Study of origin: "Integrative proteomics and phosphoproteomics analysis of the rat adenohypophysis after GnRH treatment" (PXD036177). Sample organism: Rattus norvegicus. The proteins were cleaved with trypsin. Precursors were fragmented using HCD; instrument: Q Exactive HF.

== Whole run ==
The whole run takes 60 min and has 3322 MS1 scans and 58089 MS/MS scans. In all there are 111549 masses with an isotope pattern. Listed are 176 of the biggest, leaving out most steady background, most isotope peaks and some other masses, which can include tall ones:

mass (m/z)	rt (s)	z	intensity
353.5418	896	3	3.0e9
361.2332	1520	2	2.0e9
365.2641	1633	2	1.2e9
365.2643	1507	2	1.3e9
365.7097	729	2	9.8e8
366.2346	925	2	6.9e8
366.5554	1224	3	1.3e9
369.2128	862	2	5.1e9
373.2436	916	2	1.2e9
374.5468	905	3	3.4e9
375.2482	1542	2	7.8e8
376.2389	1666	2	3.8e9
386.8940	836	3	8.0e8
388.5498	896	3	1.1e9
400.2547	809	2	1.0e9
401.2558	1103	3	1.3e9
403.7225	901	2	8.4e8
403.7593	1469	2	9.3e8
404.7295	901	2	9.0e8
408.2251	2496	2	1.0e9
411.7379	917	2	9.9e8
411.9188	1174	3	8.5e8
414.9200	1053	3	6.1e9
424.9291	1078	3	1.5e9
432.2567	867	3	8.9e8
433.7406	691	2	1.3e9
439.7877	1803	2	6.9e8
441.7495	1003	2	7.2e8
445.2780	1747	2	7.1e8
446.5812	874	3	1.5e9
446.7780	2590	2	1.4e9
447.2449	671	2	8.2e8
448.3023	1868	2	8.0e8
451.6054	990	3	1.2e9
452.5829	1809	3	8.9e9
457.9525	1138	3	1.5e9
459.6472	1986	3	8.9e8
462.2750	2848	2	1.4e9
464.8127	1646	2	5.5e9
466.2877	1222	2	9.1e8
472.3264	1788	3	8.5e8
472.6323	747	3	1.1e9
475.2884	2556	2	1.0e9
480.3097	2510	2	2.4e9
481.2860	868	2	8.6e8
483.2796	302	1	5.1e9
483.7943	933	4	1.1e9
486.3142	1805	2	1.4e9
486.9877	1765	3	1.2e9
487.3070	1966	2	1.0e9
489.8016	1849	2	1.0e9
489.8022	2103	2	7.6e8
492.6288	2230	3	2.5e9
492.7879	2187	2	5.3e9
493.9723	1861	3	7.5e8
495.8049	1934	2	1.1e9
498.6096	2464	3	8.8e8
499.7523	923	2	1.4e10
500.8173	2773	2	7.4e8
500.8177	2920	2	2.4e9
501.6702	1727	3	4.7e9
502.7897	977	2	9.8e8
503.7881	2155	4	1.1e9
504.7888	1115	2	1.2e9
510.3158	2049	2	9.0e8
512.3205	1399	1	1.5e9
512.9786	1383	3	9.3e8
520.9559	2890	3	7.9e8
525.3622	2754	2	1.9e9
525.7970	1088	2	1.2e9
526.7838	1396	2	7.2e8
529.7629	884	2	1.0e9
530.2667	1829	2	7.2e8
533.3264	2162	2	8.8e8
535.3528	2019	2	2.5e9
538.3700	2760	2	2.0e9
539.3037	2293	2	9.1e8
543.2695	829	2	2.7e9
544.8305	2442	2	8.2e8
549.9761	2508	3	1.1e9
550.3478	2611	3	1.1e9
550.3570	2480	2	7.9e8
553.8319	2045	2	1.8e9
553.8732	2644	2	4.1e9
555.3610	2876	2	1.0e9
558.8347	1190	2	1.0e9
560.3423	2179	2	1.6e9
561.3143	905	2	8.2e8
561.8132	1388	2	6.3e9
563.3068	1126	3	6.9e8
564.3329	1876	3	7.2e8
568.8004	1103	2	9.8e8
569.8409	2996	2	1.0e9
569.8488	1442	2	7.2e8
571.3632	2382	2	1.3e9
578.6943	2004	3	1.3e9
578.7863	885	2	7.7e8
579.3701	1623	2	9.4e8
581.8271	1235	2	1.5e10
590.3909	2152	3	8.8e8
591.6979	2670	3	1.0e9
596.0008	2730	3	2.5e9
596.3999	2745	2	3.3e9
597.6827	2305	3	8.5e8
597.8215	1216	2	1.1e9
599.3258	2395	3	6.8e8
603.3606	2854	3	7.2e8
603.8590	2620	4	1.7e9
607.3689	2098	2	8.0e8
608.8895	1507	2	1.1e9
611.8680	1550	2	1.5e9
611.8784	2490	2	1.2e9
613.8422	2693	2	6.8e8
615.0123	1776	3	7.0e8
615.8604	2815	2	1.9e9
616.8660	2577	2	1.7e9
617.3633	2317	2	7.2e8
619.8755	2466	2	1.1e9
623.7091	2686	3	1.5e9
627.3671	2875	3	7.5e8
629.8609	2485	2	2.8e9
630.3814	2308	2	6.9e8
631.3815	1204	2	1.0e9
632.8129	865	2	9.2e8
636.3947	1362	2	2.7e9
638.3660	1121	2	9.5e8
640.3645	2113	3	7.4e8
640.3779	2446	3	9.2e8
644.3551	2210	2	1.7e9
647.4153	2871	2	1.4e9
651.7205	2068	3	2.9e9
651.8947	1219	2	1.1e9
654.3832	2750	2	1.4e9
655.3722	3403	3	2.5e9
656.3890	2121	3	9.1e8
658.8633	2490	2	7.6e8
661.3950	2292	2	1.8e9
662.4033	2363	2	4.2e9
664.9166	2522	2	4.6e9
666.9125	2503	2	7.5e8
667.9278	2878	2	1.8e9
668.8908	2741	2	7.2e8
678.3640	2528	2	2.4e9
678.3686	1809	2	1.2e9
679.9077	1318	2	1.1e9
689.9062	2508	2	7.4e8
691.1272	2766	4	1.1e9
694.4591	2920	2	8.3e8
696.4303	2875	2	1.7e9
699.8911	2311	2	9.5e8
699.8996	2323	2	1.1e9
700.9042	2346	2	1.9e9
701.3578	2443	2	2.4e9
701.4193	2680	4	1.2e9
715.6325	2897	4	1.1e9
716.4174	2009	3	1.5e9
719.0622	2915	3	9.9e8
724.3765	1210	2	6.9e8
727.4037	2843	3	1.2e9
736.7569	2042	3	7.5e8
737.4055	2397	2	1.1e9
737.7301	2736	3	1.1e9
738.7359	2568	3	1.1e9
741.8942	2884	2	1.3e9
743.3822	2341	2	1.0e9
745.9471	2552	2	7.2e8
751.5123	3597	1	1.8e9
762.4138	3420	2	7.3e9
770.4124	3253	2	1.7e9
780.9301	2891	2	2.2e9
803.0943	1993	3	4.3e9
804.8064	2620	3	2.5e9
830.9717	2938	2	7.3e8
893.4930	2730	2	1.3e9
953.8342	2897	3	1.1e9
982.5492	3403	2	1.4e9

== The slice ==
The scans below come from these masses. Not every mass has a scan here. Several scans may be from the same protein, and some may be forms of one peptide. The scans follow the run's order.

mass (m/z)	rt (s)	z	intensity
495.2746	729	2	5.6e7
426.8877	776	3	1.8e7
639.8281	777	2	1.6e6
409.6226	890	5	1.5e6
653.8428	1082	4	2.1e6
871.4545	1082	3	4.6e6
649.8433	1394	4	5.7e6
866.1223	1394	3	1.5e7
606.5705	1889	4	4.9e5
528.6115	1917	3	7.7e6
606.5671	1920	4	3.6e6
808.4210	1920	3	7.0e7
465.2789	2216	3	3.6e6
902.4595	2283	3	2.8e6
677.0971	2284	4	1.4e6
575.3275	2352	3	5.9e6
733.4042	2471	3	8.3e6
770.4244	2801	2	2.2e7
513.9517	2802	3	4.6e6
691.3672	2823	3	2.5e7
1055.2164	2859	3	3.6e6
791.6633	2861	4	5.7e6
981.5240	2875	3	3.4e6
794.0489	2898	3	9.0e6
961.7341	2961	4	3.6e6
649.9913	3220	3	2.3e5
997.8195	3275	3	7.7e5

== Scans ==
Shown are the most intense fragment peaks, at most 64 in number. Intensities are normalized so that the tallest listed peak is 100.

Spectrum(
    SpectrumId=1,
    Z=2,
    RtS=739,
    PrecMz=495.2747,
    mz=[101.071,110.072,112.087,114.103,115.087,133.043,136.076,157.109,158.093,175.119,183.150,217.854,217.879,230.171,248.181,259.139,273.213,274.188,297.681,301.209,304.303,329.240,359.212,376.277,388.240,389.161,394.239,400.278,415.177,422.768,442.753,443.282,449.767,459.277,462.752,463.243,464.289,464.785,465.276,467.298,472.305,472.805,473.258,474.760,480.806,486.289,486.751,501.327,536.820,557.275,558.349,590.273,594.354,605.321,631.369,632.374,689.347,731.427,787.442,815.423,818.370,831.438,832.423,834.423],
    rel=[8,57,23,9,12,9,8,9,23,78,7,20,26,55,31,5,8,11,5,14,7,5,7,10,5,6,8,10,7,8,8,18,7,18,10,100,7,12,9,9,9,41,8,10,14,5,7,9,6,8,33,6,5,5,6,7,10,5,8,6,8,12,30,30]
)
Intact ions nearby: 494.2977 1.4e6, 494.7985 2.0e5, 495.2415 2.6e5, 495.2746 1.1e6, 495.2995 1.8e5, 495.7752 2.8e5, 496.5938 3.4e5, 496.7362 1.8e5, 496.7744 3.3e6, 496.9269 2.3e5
Suggested sequence: [TMT6plex]-AVTGPC[Carbamidomethyl]R (prob. 95%)
Fragment ions: y1+ (175.119); y5+ (590.273); y6+ (689.347); b1+ (301.209); b2+ (400.278); b3+ (501.327); b4+ (558.349); b6+ (815.423); y1-H2O+ (157.109); y1-NH3+ (158.093); y3-NH3+ (415.177); a1+ (273.213); a6+ (787.442); imm(R-NH3) (112.087); imm(C(cam)) (133.043); intact tag (230.171)

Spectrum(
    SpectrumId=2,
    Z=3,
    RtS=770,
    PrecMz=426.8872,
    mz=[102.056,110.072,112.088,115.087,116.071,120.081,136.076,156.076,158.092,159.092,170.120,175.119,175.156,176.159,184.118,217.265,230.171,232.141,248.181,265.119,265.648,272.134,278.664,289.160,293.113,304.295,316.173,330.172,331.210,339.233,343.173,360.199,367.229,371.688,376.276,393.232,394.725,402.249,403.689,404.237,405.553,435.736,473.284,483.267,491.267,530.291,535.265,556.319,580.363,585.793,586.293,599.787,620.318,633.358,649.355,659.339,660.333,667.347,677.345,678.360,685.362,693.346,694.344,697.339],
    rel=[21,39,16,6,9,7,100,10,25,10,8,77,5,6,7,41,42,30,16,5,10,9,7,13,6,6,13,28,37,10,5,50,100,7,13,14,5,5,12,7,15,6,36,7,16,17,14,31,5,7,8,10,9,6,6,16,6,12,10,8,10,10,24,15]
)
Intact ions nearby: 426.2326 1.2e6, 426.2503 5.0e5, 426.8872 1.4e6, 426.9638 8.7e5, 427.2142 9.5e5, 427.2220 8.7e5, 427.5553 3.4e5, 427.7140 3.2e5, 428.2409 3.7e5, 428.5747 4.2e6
Suggested sequence: [TMT6plex]-HYEM[Oxidation]LANR (prob. 99%)
Fragment ions: y1+ (175.119); y2+ (289.160); y3+ (360.199); y4+ (473.284); y5+ (620.318); b1+ (367.229); b1++ (184.118); b2+ (530.291); b2++ (265.648); b3+ (659.339); b3++ (330.172); b4++ (403.689); y1-NH3+ (158.092); y2-NH3+ (272.134); y3-NH3+ (343.173); y5-CH4SO+ (556.319); y6-CH4SO+ (685.362); a1+ (339.233); precursor-CH4SO+++ (405.553); internal YE-CO (265.119); internal YE (293.113); imm(E) (102.056); imm(H) (110.072); imm(R-NH3) (112.088); imm(Y) (136.076); intact tag (230.171)

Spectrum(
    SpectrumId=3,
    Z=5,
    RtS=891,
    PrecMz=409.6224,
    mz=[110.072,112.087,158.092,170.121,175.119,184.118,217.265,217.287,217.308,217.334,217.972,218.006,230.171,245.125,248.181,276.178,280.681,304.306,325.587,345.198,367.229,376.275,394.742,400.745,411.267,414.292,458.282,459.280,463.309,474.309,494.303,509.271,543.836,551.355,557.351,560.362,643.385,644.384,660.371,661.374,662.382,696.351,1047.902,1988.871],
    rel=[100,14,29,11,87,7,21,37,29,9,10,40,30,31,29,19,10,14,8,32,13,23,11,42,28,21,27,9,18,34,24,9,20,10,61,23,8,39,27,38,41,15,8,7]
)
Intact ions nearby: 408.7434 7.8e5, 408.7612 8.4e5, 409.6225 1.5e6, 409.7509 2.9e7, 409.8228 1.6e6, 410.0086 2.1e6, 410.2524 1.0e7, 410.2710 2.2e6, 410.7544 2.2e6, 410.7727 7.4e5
Suggested sequence: [TMT6plex]-HEEAIHAVAC[Carbamidomethyl]HPSK[TMT6plex] (prob. 90%)
Fragment ions: y1+ (376.275); y2+ (463.309); y3+ (560.362); y3++ (280.681); b1+ (367.229); b1++ (184.118); b4+ (696.351); b7++ (509.271); imm(H) (110.072); intact tag (230.171)

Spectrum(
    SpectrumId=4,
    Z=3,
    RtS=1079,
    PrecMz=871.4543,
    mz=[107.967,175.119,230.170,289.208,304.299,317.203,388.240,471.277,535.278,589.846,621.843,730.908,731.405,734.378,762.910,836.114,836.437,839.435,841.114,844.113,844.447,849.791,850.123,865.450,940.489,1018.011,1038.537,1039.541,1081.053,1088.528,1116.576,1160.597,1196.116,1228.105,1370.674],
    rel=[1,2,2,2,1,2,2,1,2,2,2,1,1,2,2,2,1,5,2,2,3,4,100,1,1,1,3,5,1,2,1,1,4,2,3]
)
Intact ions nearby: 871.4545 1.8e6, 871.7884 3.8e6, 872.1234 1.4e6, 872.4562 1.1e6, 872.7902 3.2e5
Suggested sequence: [TMT6plex]-SAM[Oxidation]PVQQVRPGQPQEQSAVSSR (prob. 90%)
Fragment ions: y1+ (175.119); y7+ (734.378); y10+ (1088.528); y13+ (1370.674); y19++ (1039.541); b1+ (317.203); b2+ (388.240); b3+ (535.278); b5+ (731.405); b9++ (621.843); b12++ (762.910); b3-CH4SO+ (471.277); b17-H2O++ (1038.537); a1+ (289.208); precursor-CH4SO+++ (850.123); precursor-H2O+++ (865.450); intact tag (230.170)

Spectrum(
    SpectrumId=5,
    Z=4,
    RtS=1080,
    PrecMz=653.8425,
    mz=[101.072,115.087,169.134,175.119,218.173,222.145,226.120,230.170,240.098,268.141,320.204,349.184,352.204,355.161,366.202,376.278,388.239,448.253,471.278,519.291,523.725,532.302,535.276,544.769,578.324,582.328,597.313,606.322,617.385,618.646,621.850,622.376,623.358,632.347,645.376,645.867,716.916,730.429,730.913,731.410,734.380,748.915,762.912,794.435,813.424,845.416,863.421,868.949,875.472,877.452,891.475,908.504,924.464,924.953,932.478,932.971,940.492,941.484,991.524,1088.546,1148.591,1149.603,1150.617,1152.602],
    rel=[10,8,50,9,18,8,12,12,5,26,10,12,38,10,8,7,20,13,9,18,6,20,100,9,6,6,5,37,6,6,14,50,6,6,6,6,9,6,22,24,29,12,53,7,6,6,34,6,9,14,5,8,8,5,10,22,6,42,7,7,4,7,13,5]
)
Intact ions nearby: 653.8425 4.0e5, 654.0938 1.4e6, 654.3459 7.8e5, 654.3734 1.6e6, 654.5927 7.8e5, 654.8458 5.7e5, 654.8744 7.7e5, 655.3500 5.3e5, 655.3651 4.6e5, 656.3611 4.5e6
Same neutral mass as scan 4, in a different charge state and at about the same time. Recurring here: that scan's b2+, b3+, b9++, b12++, y1+, y7+ and y10+.
Suggested sequence: [TMT6plex]-SAM[Oxidation]PVQQVRPGQPQEQSAVSSR (prob. 99%)
Fragment ions: y1+ (175.119); y3+ (349.184); y4+ (448.253); y5+ (519.291); y6+ (606.322); y7+ (734.380); y8+ (863.421); y10+ (1088.546); y10++ (544.769); y15++ (813.424); y16++ (877.452); y17++ (941.484); y21++ (1148.591); b2+ (388.239); b3+ (535.276); b9++ (621.850); b12++ (762.912); b14++ (875.472); y8-H2O+ (845.416); y16-NH3++ (868.949); y17-H2O++ (932.478); y17-NH3++ (932.971); b3-CH4SO+ (471.278); internal QP (226.120); internal PQE (355.161); imm(Q) (101.072); intact tag (230.170)

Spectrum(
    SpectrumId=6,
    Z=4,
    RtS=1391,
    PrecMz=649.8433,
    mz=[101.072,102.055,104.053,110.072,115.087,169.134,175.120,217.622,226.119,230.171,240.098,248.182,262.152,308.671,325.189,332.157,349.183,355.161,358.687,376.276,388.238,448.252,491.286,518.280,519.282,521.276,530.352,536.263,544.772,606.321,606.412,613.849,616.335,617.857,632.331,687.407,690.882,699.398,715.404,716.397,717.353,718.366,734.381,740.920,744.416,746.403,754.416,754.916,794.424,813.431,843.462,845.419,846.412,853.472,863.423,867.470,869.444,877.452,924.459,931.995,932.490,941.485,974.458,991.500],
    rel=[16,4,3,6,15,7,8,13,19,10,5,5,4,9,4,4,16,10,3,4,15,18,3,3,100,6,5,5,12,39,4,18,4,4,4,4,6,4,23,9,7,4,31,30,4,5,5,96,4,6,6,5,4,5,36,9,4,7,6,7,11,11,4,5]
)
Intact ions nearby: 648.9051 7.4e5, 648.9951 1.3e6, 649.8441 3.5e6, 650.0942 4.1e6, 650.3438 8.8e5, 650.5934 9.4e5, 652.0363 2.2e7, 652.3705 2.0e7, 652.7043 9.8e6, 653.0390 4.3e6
Relative to scan 5, the neutral mass is about 16.00 Da lighter. Shared peaks include that scan's y4+, y6+, y7+, y8+, y10++, y15++, y16++ and y17++. Moved by the same mass, divided by the ion's charge: scan 5's b3+ to 519.282, b9++ to 613.849, b12++ to 754.916, b14++ to 867.470.
Suggested sequence: [TMT6plex]-SAMPVQQVRPGQPQEQSAVSSR (prob. 98%)
Fragment ions: y1+ (175.120); y2+ (262.152); y3+ (349.183); y4+ (448.252); y6+ (606.321); y7+ (734.381); y8+ (863.423); y10++ (544.772); y15++ (813.431); y16++ (877.452); y17++ (941.485); b2+ (388.238); b3+ (519.282); b4+ (616.335); b5+ (715.404); b6+ (843.462); b9++ (613.849); b11++ (690.882); b12++ (754.916); b14++ (867.470); b15++ (931.995); y3-NH3+ (332.157); y7-NH3+ (717.353); y7-H2O++ (358.687); y8-H2O+ (845.419); y9-NH3+ (974.458); y10-NH3++ (536.263); b12-NH3++ (746.403); a3+ (491.286); a5+ (687.407); internal QP (226.119); internal PVQ (325.189); internal PQE (355.161); imm(Q) (101.072); imm(E) (102.055); imm(M) (104.053); intact tag (230.171); b15++ isotope (932.490)

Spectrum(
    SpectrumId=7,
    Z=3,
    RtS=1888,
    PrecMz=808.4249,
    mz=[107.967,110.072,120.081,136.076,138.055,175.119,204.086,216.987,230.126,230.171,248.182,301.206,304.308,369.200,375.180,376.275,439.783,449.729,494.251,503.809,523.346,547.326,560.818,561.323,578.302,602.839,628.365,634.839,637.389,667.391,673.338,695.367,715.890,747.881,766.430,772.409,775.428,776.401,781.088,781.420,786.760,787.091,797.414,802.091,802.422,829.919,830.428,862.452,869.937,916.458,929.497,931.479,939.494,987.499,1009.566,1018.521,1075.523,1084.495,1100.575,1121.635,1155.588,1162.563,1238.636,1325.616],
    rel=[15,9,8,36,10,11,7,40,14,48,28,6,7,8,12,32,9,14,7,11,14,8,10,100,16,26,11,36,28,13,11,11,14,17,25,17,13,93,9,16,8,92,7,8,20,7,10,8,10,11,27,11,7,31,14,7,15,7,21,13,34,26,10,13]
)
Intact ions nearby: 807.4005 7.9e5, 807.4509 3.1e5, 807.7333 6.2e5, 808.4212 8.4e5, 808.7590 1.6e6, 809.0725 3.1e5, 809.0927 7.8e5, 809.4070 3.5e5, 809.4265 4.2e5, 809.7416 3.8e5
Suggested sequence: [TMT6plex]-K[TMT6plex]AGYQDM[Oxidation]PEYENFK[TMT6plex] (prob. 99%)
Fragment ions: y1+ (376.275); y2+ (523.346); y3+ (637.389); y4+ (766.430); y5+ (929.497); y7+ (1155.588); y7++ (578.302); b4++ (439.783); b5++ (503.809); b6+ (1121.635); b6++ (561.323); b7++ (634.839); b9++ (747.881); precursor-CH4SO+++ (787.091); precursor-H2O+++ (802.422); imm(F) (120.081); imm(Y) (136.076); intact tag (230.171)

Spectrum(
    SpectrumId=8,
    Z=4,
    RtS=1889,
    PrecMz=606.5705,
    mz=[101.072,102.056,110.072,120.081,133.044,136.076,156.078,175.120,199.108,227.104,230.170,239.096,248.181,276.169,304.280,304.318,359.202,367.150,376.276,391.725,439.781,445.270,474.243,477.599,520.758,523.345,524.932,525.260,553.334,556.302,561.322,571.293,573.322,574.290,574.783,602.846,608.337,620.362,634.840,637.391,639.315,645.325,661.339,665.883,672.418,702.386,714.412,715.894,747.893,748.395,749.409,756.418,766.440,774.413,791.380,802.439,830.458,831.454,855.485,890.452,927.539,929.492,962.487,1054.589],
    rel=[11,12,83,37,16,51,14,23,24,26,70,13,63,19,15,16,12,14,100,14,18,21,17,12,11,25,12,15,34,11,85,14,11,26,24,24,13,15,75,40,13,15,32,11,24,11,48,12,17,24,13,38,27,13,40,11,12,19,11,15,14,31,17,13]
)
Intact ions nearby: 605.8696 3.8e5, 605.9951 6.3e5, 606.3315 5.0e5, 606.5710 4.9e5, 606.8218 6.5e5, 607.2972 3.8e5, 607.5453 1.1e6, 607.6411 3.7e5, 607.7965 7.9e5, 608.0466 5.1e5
The same neutral mass as scan 7, in a different charge state and at about the same time. Recurring here: that scan's b6++, b7++, b9++, y1+, y2+, y3+, y4+ and y5+.
Suggested sequence: [TMT6plex]-K[TMT6plex]AGYQDM[Oxidation]PEYENFK[TMT6plex] (prob. 99%)
Fragment ions: y1+ (376.276); y2+ (523.345); y3+ (637.391); y4+ (766.440); y5+ (929.492); b4++ (439.781); b6++ (561.322); b7++ (634.840); b9++ (747.893); y3-NH3+ (620.362); y4-NH3+ (749.409); y6-H2O++ (520.758); imm(Q) (101.072); imm(E) (102.056); imm(F) (120.081); imm(Y) (136.076); intact tag (230.170); b9++ isotope (748.395)

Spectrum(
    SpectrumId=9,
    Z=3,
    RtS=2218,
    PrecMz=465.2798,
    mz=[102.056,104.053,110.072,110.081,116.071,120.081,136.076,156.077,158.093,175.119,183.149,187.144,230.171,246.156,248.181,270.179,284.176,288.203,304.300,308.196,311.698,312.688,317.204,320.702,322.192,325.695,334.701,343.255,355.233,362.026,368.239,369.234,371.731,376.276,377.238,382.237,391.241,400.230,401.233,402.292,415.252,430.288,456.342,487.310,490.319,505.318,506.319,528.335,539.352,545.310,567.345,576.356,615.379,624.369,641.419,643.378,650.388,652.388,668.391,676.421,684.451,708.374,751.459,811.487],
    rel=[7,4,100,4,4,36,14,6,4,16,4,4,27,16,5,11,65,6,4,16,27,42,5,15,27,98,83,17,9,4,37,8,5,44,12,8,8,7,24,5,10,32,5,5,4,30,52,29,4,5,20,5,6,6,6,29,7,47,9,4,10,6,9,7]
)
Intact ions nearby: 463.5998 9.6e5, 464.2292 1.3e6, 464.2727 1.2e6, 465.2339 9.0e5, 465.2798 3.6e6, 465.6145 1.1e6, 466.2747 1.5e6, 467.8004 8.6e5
Suggested sequence: [TMT6plex]-LYHVFEK[TMT6plex] (prob. 99%)
Fragment ions: y1+ (376.276); y2+ (505.318); y3+ (652.388); y4+ (751.459); b1+ (343.255); b2+ (506.319); b3+ (643.378); b3++ (322.192); b4++ (371.731); y2-H2O+ (487.310); a3+ (615.379); imm(E) (102.056); imm(H) (110.072); imm(F) (120.081); imm(Y) (136.076); intact tag (230.171)

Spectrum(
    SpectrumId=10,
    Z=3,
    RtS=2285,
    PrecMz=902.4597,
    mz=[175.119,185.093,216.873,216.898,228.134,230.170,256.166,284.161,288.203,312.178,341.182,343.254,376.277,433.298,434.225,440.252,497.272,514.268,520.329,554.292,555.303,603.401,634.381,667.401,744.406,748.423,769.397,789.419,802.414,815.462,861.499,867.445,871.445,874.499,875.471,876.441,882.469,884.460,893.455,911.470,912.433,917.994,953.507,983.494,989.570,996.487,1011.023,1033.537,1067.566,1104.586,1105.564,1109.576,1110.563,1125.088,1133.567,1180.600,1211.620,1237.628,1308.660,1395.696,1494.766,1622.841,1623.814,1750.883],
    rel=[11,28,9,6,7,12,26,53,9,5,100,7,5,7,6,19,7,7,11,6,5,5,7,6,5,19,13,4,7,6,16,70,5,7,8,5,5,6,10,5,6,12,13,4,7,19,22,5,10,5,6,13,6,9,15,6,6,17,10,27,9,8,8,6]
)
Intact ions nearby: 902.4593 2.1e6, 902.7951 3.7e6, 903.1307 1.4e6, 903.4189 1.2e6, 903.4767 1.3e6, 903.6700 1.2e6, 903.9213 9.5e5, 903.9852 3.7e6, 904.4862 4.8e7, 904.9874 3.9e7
Suggested sequence: [Acetyl]-AAVGVGGSTAAAGAGAVSAGALEPGSATAAHR (prob. 99%)
Fragment ions: y1+ (175.119); y2+ (312.178); y5+ (555.303); y9+ (867.445); y9++ (434.225); y10+ (996.487); y11+ (1109.576); y12+ (1180.600); y13+ (1237.628); y14+ (1308.660); y15+ (1395.696); y16+ (1494.766); y18+ (1622.841); y20+ (1750.883); y21++ (911.470); y27++ (1133.567); b2+ (185.093); b3+ (284.161); b4+ (341.182); b5+ (440.252); b6+ (497.272); b7+ (554.292); b11+ (884.460); a3+ (256.166); internal AVG (228.134)

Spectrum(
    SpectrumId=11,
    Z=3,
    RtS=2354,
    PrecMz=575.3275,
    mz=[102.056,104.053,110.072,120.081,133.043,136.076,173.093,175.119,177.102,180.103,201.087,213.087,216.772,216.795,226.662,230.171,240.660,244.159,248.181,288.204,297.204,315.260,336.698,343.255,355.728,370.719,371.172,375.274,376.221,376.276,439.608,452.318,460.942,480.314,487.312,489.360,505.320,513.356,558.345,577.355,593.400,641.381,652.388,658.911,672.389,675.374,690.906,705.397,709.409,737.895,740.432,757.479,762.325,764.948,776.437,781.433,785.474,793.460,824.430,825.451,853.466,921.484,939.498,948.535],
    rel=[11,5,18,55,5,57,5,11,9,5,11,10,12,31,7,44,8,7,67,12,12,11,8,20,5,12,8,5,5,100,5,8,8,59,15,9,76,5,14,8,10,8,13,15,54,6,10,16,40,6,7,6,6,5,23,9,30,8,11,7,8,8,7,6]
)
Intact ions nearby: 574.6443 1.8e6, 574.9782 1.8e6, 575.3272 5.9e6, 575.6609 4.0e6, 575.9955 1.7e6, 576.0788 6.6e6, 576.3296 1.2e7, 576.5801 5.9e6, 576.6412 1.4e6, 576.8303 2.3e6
Suggested sequence: [TMT6plex]-TLNNLYAEAEK[TMT6plex] (prob. 98%)
Fragment ions: y1+ (376.276); y2+ (505.320); y4+ (705.397); y5+ (776.437); y6+ (939.498); b3+ (558.345); b4+ (672.389); b5+ (785.474); b6+ (948.535); y2-H2O+ (487.312); y2-H2O++ (244.159); y6-H2O+ (921.484); a5+ (757.479); imm(E) (102.056); imm(Y) (136.076); intact tag (230.171)

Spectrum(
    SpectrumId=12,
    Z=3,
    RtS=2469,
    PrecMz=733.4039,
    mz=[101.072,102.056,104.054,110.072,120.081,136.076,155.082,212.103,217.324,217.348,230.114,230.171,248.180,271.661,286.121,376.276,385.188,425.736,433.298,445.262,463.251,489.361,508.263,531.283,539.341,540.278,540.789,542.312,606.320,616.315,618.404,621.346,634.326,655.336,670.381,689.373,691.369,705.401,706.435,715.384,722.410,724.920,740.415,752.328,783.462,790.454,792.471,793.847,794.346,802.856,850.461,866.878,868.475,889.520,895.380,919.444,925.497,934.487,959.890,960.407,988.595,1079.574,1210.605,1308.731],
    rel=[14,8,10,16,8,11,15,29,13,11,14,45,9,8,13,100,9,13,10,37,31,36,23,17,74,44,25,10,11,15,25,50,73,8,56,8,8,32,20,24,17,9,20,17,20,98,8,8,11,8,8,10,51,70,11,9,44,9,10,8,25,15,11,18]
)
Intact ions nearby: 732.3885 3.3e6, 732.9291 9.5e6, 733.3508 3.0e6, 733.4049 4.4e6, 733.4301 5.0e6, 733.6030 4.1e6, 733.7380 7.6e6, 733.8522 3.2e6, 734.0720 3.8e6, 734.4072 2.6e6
Suggested sequence: [TMT6plex]-TGGPPTQGPGMVVGDELK[TMT6plex] (prob. 99%)
Fragment ions: y1+ (376.276); y2+ (489.361); y3+ (618.404); y5+ (790.454); y6+ (889.520); y7+ (988.595); y17++ (934.487); b3+ (445.262); b4+ (542.312); b6+ (740.415); b7+ (868.475); b8+ (925.497); b10+ (1079.574); b11+ (1210.605); b6-H2O+ (722.410); b7-H2O+ (850.461); internal GP (155.082); internal GGP (212.103); internal TQ (230.114); internal PGM (286.121); internal PGMV (385.188); imm(Q) (101.072); imm(E) (102.056); imm(M) (104.054); intact tag (230.171)

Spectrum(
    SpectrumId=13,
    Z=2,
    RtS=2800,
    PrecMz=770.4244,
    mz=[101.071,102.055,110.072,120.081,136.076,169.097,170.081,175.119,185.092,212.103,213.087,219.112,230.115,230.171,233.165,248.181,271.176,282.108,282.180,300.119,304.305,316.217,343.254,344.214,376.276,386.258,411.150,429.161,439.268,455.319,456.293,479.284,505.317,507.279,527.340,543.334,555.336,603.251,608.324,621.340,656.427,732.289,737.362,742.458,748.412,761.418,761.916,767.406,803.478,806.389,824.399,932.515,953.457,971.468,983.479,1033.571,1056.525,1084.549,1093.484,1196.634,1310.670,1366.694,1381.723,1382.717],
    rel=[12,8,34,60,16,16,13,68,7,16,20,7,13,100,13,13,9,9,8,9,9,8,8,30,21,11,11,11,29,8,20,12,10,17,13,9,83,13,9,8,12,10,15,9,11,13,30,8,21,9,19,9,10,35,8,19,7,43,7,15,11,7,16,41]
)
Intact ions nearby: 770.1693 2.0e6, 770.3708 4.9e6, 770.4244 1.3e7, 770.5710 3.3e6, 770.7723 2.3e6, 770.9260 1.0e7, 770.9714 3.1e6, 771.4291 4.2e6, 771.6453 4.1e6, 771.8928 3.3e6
Suggested sequence: [TMT6plex]-NYTESFLPALR (prob. 99%)
Fragment ions: y1+ (175.119); y4+ (456.293); y7+ (803.478); y8+ (932.515); y9+ (1033.571); y10+ (1196.634); b1+ (344.214); b2+ (507.279); b3+ (608.324); b4+ (737.362); b5+ (824.399); b6+ (971.468); b7+ (1084.549); y2-NH3+ (271.176); y4-NH3+ (439.268); b5-H2O+ (806.389); b6-H2O+ (953.457); a1+ (316.217); a2+ (479.284); precursor-H2O++ (761.418); precursor-NH3++ (761.916); internal PA (169.097); internal LPA (282.180); imm(E) (102.055); imm(F) (120.081); imm(Y) (136.076); intact tag (230.171)

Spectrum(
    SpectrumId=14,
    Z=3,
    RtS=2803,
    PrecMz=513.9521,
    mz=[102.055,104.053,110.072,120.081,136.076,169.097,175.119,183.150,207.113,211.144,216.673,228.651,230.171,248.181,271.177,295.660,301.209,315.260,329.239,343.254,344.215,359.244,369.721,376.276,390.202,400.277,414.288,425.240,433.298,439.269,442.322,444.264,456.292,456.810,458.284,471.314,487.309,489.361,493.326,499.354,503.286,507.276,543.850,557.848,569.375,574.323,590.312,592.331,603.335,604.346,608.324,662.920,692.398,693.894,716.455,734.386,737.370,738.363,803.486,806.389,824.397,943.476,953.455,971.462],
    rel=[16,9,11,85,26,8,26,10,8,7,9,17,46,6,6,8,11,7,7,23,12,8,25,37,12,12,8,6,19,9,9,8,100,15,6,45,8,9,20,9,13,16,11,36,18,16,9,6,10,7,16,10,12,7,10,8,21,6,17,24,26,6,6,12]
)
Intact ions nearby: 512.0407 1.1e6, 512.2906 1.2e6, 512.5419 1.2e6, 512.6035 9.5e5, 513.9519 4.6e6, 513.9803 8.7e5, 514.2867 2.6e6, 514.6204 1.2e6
Same neutral mass as scan 13, in a different charge state and at about the same time. The peaks in common include scan 13's b2+, b3+, b4+, b5+, b6+, y1+, y4+ and y7+.
Suggested sequence: [TMT6plex]-NYTESFLPALR (prob. 99%)
Fragment ions: y1+ (175.119); y3+ (359.244); y4+ (456.292); y4++ (228.651); y5+ (569.375); y6+ (716.455); y7+ (803.486); b1+ (344.215); b2+ (507.276); b3+ (608.324); b4+ (737.370); b5+ (824.397); b6+ (971.462); y2-NH3+ (271.177); y4-NH3+ (439.269); b3-H2O+ (590.312); b5-H2O+ (806.389); b6-H2O+ (953.455); a6+ (943.476); internal PA (169.097); internal LP-CO (183.150); internal LP (211.144); imm(E) (102.055); imm(F) (120.081); imm(Y) (136.076); intact tag (230.171)

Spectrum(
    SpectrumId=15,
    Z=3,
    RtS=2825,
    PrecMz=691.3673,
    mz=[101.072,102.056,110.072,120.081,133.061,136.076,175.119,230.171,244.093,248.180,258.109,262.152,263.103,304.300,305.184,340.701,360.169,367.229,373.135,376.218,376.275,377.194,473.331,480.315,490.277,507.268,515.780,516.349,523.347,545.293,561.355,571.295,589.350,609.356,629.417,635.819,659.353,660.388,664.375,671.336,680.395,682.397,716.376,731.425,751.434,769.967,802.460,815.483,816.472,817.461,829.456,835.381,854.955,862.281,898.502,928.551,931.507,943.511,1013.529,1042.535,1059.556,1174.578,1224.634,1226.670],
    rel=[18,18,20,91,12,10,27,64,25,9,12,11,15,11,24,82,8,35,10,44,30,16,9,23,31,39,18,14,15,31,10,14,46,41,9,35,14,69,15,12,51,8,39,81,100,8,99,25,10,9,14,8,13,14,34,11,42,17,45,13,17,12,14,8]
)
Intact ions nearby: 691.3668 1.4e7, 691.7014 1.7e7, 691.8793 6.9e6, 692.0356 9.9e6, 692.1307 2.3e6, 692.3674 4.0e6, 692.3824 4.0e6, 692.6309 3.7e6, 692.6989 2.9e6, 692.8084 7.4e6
Suggested sequence: [TMT6plex]-HIEAAFDQEAAAVLMAR (prob. 99%)
Fragment ions: y1+ (175.119); y3+ (377.194); y4+ (490.277); y5+ (589.350); y6+ (660.388); y7+ (731.425); y8+ (802.460); y9+ (931.507); y10+ (1059.556); b1+ (367.229); b2+ (480.315); b3+ (609.356); b3++ (305.184); b4+ (680.395); b4++ (340.701); b5+ (751.434); b5++ (376.218); b6+ (898.502); b7+ (1013.529); b7++ (507.268); b8++ (571.295); b9++ (635.819); b10++ (671.336); y3-NH3+ (360.169); y10-NH3+ (1042.535); internal DQ (244.093); internal QE (258.109); internal FD (263.103); internal DQE (373.135); imm(Q) (101.072); imm(E) (102.056); imm(H) (110.072); imm(F) (120.081); intact tag (230.171)

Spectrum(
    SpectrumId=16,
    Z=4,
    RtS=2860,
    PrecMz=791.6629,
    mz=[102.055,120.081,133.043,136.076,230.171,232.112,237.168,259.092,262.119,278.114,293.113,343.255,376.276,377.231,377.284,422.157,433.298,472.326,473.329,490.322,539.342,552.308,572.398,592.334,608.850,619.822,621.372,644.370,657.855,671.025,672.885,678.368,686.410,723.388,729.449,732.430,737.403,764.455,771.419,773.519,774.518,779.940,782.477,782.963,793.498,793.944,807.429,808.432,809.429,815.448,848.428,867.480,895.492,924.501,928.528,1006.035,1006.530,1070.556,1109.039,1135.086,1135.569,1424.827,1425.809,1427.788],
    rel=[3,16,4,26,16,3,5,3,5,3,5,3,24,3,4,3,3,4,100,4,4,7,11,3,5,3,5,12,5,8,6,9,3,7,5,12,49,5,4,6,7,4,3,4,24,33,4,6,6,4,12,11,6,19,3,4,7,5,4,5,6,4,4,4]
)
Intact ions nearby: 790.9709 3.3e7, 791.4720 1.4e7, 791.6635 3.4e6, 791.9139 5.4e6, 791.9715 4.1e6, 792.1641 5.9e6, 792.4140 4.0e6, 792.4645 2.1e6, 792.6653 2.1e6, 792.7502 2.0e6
Suggested sequence: [TMT6plex]-K[TMT6plex]QDSADLAGEIFNYEEYC[Carbamidomethyl]VPK[TMT6plex] (prob. 99%)
Fragment ions: y1+ (376.276); y2+ (473.329); y2++ (237.168); y3+ (572.398); y4+ (732.430); y5+ (895.492); b6++ (552.308); b7++ (608.850); b8++ (644.370); b9++ (672.885); b10++ (737.403); b11++ (793.944); b12++ (867.480); b13++ (924.501); b14++ (1006.035); b15++ (1070.556); b16++ (1135.086); y6-H2O+ (1006.530); y7-H2O+ (1135.569); internal EE (259.092); internal FN (262.119); internal NY (278.114); internal YE (293.113); internal YEE (422.157); imm(E) (102.055); imm(F) (120.081); imm(C(cam)) (133.043); imm(Y) (136.076); intact tag (230.171)

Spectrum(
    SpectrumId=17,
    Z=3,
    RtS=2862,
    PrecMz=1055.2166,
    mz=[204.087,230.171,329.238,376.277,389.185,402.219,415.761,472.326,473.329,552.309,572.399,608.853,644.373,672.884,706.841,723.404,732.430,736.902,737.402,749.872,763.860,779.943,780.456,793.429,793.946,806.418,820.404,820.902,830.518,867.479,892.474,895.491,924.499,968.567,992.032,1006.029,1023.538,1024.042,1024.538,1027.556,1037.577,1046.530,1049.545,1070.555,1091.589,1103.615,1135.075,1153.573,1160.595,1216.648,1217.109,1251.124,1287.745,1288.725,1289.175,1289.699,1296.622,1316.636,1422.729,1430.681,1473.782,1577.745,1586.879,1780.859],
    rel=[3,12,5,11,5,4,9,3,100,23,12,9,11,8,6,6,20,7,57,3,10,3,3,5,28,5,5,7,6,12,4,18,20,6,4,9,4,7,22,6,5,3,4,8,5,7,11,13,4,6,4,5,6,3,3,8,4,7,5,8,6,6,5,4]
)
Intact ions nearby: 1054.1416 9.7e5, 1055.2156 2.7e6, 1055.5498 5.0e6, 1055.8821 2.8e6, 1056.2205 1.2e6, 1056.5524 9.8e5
Same neutral mass as scan 16, in a different charge state and at about the same time. The peaks in common include that scan's b14++, b15++, b16++, y1+, y2+, y3+, y4+ and y5+.
Suggested sequence: [TMT6plex]-K[TMT6plex]QDSADLAGEIFNYEEYC[Carbamidomethyl]VPK[TMT6plex] (prob. 99%)
Fragment ions: y1+ (376.277); y2+ (473.329); y3+ (572.399); y4+ (732.430); y5+ (895.491); y6+ (1024.538); y7+ (1153.573); y8+ (1316.636); y9+ (1430.681); y10+ (1577.745); b3+ (830.518); b3++ (415.761); b6+ (1103.615); b6++ (552.309); b7++ (608.853); b8+ (1287.745); b8++ (644.373); b9++ (672.884); b10+ (1473.782); b10++ (737.402); b11+ (1586.879); b11++ (793.946); b12++ (867.479); b13++ (924.499); b14++ (1006.029); b15++ (1070.555); b16++ (1135.075); b18++ (1296.622); y9-H2O++ (706.841); precursor-NH3+++ (1049.545); intact tag (230.171)

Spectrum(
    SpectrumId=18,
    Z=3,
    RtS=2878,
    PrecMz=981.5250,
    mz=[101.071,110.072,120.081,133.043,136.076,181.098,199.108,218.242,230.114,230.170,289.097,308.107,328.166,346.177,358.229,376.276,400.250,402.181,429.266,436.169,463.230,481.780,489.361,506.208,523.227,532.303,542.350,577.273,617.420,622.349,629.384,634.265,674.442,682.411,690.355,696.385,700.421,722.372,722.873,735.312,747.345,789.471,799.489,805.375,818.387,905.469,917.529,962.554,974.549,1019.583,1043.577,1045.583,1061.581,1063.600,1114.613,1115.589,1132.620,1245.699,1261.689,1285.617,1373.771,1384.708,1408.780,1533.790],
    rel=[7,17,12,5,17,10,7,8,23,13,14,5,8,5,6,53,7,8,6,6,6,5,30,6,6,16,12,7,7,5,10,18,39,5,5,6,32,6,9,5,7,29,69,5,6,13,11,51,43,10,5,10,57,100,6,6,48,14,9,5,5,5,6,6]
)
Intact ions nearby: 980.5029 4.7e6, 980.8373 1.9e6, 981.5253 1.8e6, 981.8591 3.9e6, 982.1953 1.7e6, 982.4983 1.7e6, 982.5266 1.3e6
Suggested sequence: [TMT6plex]-QALSAVYTPTFC[Carbamidomethyl]QLASGQDGQLK[TMT6plex] as its M+1 isotope (prob. 99%)
Fragment ions: y1+ (376.276); y2+ (489.361); y3+ (617.420); y4+ (674.442); y5+ (789.471); y6+ (917.529); y7+ (974.549); y8+ (1061.581); y9+ (1132.620); y10+ (1245.699); y11+ (1373.771); y12+ (1533.790); b1+ (358.229); b2+ (429.266); b3+ (542.350); b4+ (629.384); b5+ (700.421); b6+ (799.489); b7+ (962.554); b8+ (1063.600); b10+ (1261.689); b11+ (1408.780); y8-H2O+ (1043.577); y9-H2O+ (1114.613); y9-NH3+ (1115.589); b5-H2O+ (682.411); b8-H2O+ (1045.583); internal TP-H2O (181.098); internal TP (199.108); internal C[Carbamidomethyl]Q (289.097); internal FC[Carbamidomethyl] (308.107); internal PTF-H2O (328.166); internal PTF (346.177); internal C[Carbamidomethyl]QL (402.181); internal FC[Carbamidomethyl]Q (436.169); internal PTFC[Carbamidomethyl] (506.208); internal PTFC[Carbamidomethyl]Q (634.265); imm(Q) (101.071); imm(F) (120.081); imm(C(cam)) (133.043); imm(Y) (136.076); intact tag (230.170)

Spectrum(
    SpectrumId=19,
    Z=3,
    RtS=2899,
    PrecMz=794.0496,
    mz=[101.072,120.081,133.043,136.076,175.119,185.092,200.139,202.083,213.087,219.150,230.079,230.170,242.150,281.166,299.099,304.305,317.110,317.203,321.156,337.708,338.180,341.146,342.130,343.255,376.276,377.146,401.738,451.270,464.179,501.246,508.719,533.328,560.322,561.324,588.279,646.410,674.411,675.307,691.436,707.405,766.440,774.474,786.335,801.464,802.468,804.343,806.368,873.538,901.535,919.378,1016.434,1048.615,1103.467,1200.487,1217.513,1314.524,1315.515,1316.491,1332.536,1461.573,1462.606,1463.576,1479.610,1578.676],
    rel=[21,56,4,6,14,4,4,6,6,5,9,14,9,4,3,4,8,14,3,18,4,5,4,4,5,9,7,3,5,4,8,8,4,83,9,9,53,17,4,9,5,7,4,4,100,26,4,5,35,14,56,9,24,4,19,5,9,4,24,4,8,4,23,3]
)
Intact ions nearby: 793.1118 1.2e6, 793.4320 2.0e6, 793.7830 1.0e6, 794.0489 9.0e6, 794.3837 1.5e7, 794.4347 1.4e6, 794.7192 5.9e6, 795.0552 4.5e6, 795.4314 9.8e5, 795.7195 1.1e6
Suggested sequence: [TMT6plex]-SPFLQVFN[Deamidated]NSPDESSYYR (prob. 95%)
Fragment ions: y1+ (175.119); y2+ (338.180); y3+ (501.246); y4+ (588.279); y5+ (675.307); y7+ (919.378); y8+ (1016.434); y8++ (508.719); y9+ (1103.467); y10+ (1217.513); y11+ (1332.536); y12+ (1479.610); y13+ (1578.676); b1+ (317.203); b3+ (561.324); b4+ (674.411); b5+ (802.468); b6+ (901.535); b7+ (1048.615); y2-NH3+ (321.156); y6-H2O+ (786.335); y10-NH3+ (1200.487); y11-H2O+ (1314.524); y11-NH3+ (1315.515); a3+ (533.328); a4+ (646.410); a5+ (774.474); a6+ (873.538); internal SP (185.092); internal NS (202.083); internal PD (213.087); internal N[Deamidated]N (230.079); internal LQ (242.150); internal N[Deamidated]NS-H2O (299.099); internal N[Deamidated]NS (317.110); internal PDE (342.130); internal FN[Deamidated]N (377.146); internal FN[Deamidated]NS (464.179); imm(Q) (101.072); imm(F) (120.081); imm(Y) (136.076); intact tag (230.170)

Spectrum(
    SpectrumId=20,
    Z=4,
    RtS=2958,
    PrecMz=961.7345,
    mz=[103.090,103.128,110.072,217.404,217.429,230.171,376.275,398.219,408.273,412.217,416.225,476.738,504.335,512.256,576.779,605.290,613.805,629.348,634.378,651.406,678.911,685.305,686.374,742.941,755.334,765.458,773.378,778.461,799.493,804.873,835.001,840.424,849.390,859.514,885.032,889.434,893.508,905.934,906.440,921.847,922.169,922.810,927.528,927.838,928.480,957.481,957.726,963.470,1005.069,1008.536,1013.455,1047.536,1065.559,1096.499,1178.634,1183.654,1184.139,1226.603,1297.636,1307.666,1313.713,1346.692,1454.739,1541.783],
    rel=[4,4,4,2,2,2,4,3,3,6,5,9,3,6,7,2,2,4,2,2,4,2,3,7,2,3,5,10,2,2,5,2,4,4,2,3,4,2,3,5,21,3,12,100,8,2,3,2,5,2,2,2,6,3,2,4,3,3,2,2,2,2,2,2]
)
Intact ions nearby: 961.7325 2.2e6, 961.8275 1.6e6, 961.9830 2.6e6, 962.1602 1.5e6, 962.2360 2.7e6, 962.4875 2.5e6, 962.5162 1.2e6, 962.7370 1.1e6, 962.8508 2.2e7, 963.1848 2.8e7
Suggested sequence: [TMT6plex]-GVGADGHEAEGC[Carbamidomethyl]GTVALLLEHSFEIGDGANFQK[TMT6plex] (prob. 99%)
Fragment ions: y1+ (376.275); y2+ (504.335); y3+ (651.406); y4+ (765.458); y6+ (893.508); y7+ (1008.536); y8+ (1065.559); y9+ (1178.634); y10+ (1307.666); y11+ (1454.739); y12+ (1541.783); y23++ (1346.692); b5+ (629.348); b6+ (686.374); b7++ (412.217); b8++ (476.738); b9++ (512.256); b10++ (576.779); b11++ (605.290); b12++ (685.305); b16++ (849.390); b17++ (905.934); b24+++ (889.434); y3-NH3+ (634.378); y8-H2O+ (1047.536); b14-H2O++ (755.334); b15-H2O++ (804.873); precursor-NH3++++ (957.481); imm(H) (110.072); intact tag (230.171); b17++ isotope (906.440); precursor-NH3++++ isotope (957.726)

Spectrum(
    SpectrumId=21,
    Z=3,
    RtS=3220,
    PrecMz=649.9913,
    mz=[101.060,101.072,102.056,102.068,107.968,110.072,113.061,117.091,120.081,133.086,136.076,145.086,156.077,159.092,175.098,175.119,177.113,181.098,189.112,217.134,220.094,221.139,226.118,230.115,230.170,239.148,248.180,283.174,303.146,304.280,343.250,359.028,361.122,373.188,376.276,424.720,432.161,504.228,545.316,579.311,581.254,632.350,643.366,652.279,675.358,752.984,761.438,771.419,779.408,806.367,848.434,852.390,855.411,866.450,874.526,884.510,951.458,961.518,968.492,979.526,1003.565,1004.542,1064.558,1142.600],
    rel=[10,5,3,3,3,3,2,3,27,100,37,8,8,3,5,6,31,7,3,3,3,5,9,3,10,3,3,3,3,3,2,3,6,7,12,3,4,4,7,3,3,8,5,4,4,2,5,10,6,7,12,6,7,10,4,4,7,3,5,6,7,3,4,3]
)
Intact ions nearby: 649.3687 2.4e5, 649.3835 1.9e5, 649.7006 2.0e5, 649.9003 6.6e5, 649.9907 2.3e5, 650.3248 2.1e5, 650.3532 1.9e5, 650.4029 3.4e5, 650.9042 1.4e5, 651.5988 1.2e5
Suggested sequence: [TMT6plex]-LSDSFSLYPQFMFH (prob. 99%)
Fragment ions: y1+ (156.077); y2+ (303.146); y4+ (581.254); y6+ (806.367); b1+ (343.250); b3+ (545.316); b4+ (632.350); b5+ (779.408); b6+ (866.450); b7+ (979.526); b8+ (1142.600); b6-H2O+ (848.434); b7-H2O+ (961.518); internal PQF (373.188); internal PQFM (504.228); imm(Q) (101.072); imm(H) (110.072); imm(F) (120.081); imm(Y) (136.076); intact tag (230.170)

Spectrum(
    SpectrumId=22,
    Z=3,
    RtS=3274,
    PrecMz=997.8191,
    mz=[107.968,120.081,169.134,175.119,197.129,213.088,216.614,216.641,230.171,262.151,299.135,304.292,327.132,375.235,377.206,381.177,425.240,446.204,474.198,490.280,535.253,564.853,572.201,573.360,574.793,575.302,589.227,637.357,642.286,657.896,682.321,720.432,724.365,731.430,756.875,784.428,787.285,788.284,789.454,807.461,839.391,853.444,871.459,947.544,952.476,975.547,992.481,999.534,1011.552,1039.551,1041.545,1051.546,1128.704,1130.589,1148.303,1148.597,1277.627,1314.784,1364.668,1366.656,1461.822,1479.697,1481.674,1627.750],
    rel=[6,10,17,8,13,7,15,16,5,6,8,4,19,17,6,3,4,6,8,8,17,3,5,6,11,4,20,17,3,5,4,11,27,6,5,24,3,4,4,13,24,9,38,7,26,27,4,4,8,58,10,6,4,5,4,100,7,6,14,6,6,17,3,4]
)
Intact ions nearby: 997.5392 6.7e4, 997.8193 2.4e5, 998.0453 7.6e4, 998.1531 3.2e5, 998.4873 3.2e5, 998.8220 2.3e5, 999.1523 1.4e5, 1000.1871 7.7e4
Suggested sequence: [TMT6plex]-M[Oxidation]LFFSPAPDNFDSEPVLDSFDLSR (prob. 99%)
Fragment ions: y1+ (175.119); y2+ (262.151); y3+ (375.235); y6+ (724.365); y7+ (839.391); y8+ (952.476); y9+ (1051.546); y10+ (1148.597); y12+ (1364.668); y13+ (1479.697); b1+ (377.206); b3+ (637.357); b4+ (784.428); b5+ (871.459); b7+ (1039.551); y10-H2O+ (1130.589); b3-CH4SO+ (573.360); b4-CH4SO+ (720.432); b5-CH4SO+ (807.461); b5-H2O+ (853.444); b7-CH4SO+ (975.547); a7+ (1011.552); internal PV-CO (169.134); internal PV (197.129); internal PD (213.088); internal PDN (327.132); internal PAPD (381.177); internal PVLD (425.240); internal PDNF (474.198); internal PDNFD (589.227); internal PAPDNF (642.286); imm(F) (120.081); intact tag (230.171)

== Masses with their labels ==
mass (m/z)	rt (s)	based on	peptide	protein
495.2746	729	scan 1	[TMT6plex]-AVTGPC[Carbamidomethyl]R	Spint2
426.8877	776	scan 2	[TMT6plex]-HYEM[Oxidation]LANR	Sec23b
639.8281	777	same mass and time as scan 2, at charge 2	[TMT6plex]-HYEM[Oxidation]LANR	Sec23b
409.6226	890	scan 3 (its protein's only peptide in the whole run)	[TMT6plex]-HEEAIHAVAC[Carbamidomethyl]HPSK[TMT6plex]	Strn4 (rests on one peptide)
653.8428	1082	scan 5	[TMT6plex]-SAM[Oxidation]PVQQVRPGQPQEQSAVSSR	Sec23b
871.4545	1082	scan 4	[TMT6plex]-SAM[Oxidation]PVQQVRPGQPQEQSAVSSR	Sec23b
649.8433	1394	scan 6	[TMT6plex]-SAMPVQQVRPGQPQEQSAVSSR	Sec23b
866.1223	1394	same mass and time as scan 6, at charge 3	[TMT6plex]-SAMPVQQVRPGQPQEQSAVSSR	Sec23b
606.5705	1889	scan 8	[TMT6plex]-K[TMT6plex]AGYQDM[Oxidation]PEYENFK[TMT6plex]	Sec23b
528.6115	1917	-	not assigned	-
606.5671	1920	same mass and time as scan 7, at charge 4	[TMT6plex]-K[TMT6plex]AGYQDM[Oxidation]PEYENFK[TMT6plex]	Sec23b
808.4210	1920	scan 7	[TMT6plex]-K[TMT6plex]AGYQDM[Oxidation]PEYENFK[TMT6plex]	Sec23b
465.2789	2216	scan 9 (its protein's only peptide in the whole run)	[TMT6plex]-LYHVFEK[TMT6plex]	Vill (rests on one peptide)
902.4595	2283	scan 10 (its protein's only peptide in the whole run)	[Acetyl]-AAVGVGGSTAAAGAGAVSAGALEPGSATAAHR	Slc35a2 (rests on one peptide)
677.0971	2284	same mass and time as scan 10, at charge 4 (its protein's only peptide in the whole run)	[Acetyl]-AAVGVGGSTAAAGAGAVSAGALEPGSATAAHR	Slc35a2 (rests on one peptide)
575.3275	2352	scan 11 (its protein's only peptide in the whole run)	[TMT6plex]-TLNNLYAEAEK[TMT6plex]	Golga7 (rests on one peptide)
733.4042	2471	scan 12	[TMT6plex]-TGGPPTQGPGMVVGDELK[TMT6plex]	Sec23b
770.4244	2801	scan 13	[TMT6plex]-NYTESFLPALR	Eefsec
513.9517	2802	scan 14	[TMT6plex]-NYTESFLPALR	Eefsec
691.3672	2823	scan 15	[TMT6plex]-HIEAAFDQEAAAVLMAR	Sec23b
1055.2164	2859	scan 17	[TMT6plex]-K[TMT6plex]QDSADLAGEIFNYEEYC[Carbamidomethyl]VPK[TMT6plex]	Spint2
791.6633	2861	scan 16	[TMT6plex]-K[TMT6plex]QDSADLAGEIFNYEEYC[Carbamidomethyl]VPK[TMT6plex]	Spint2
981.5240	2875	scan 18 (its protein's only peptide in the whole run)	[TMT6plex]-QALSAVYTPTFC[Carbamidomethyl]QLASGQDGQLK[TMT6plex] as its M+1 isotope	Raver1 (rests on one peptide)
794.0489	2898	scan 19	[TMT6plex]-SPFLQVFN[Deamidated]NSPDESSYYR	Sec23b
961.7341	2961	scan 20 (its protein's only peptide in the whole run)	[TMT6plex]-GVGADGHEAEGC[Carbamidomethyl]GTVALLLEHSFEIGDGANFQK[TMT6plex]	Emc10 (rests on one peptide)
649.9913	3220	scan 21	[TMT6plex]-LSDSFSLYPQFMFH	Sec23b
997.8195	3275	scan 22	[TMT6plex]-M[Oxidation]LFFSPAPDNFDSEPVLDSFDLSR	Eefsec

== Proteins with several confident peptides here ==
- Scans 1, 16 and 17: 2 peptides of Kunitz-type protease inhibitor 2 (Spint2, G3V8S0). These scans cover residues 122-149 of its 258 residues.
- Scans 2, 4, 5, 6, 7, 8, 12, 15, 19 and 21: 7 peptides of Protein transport protein SEC23 (Sec23b, A0A8I5ZKS5). These scans cover residues 209-230, 292-309, 332-339, 514-530, 572-585, 589-606 and 671-684 of its 767 residues.
- Scans 13, 14 and 22: 2 peptides of Selenocysteine-specific elongation factor (Eefsec, A0A8I6AN39). These scans cover residues 334-357 and 445-455 of its 586 residues.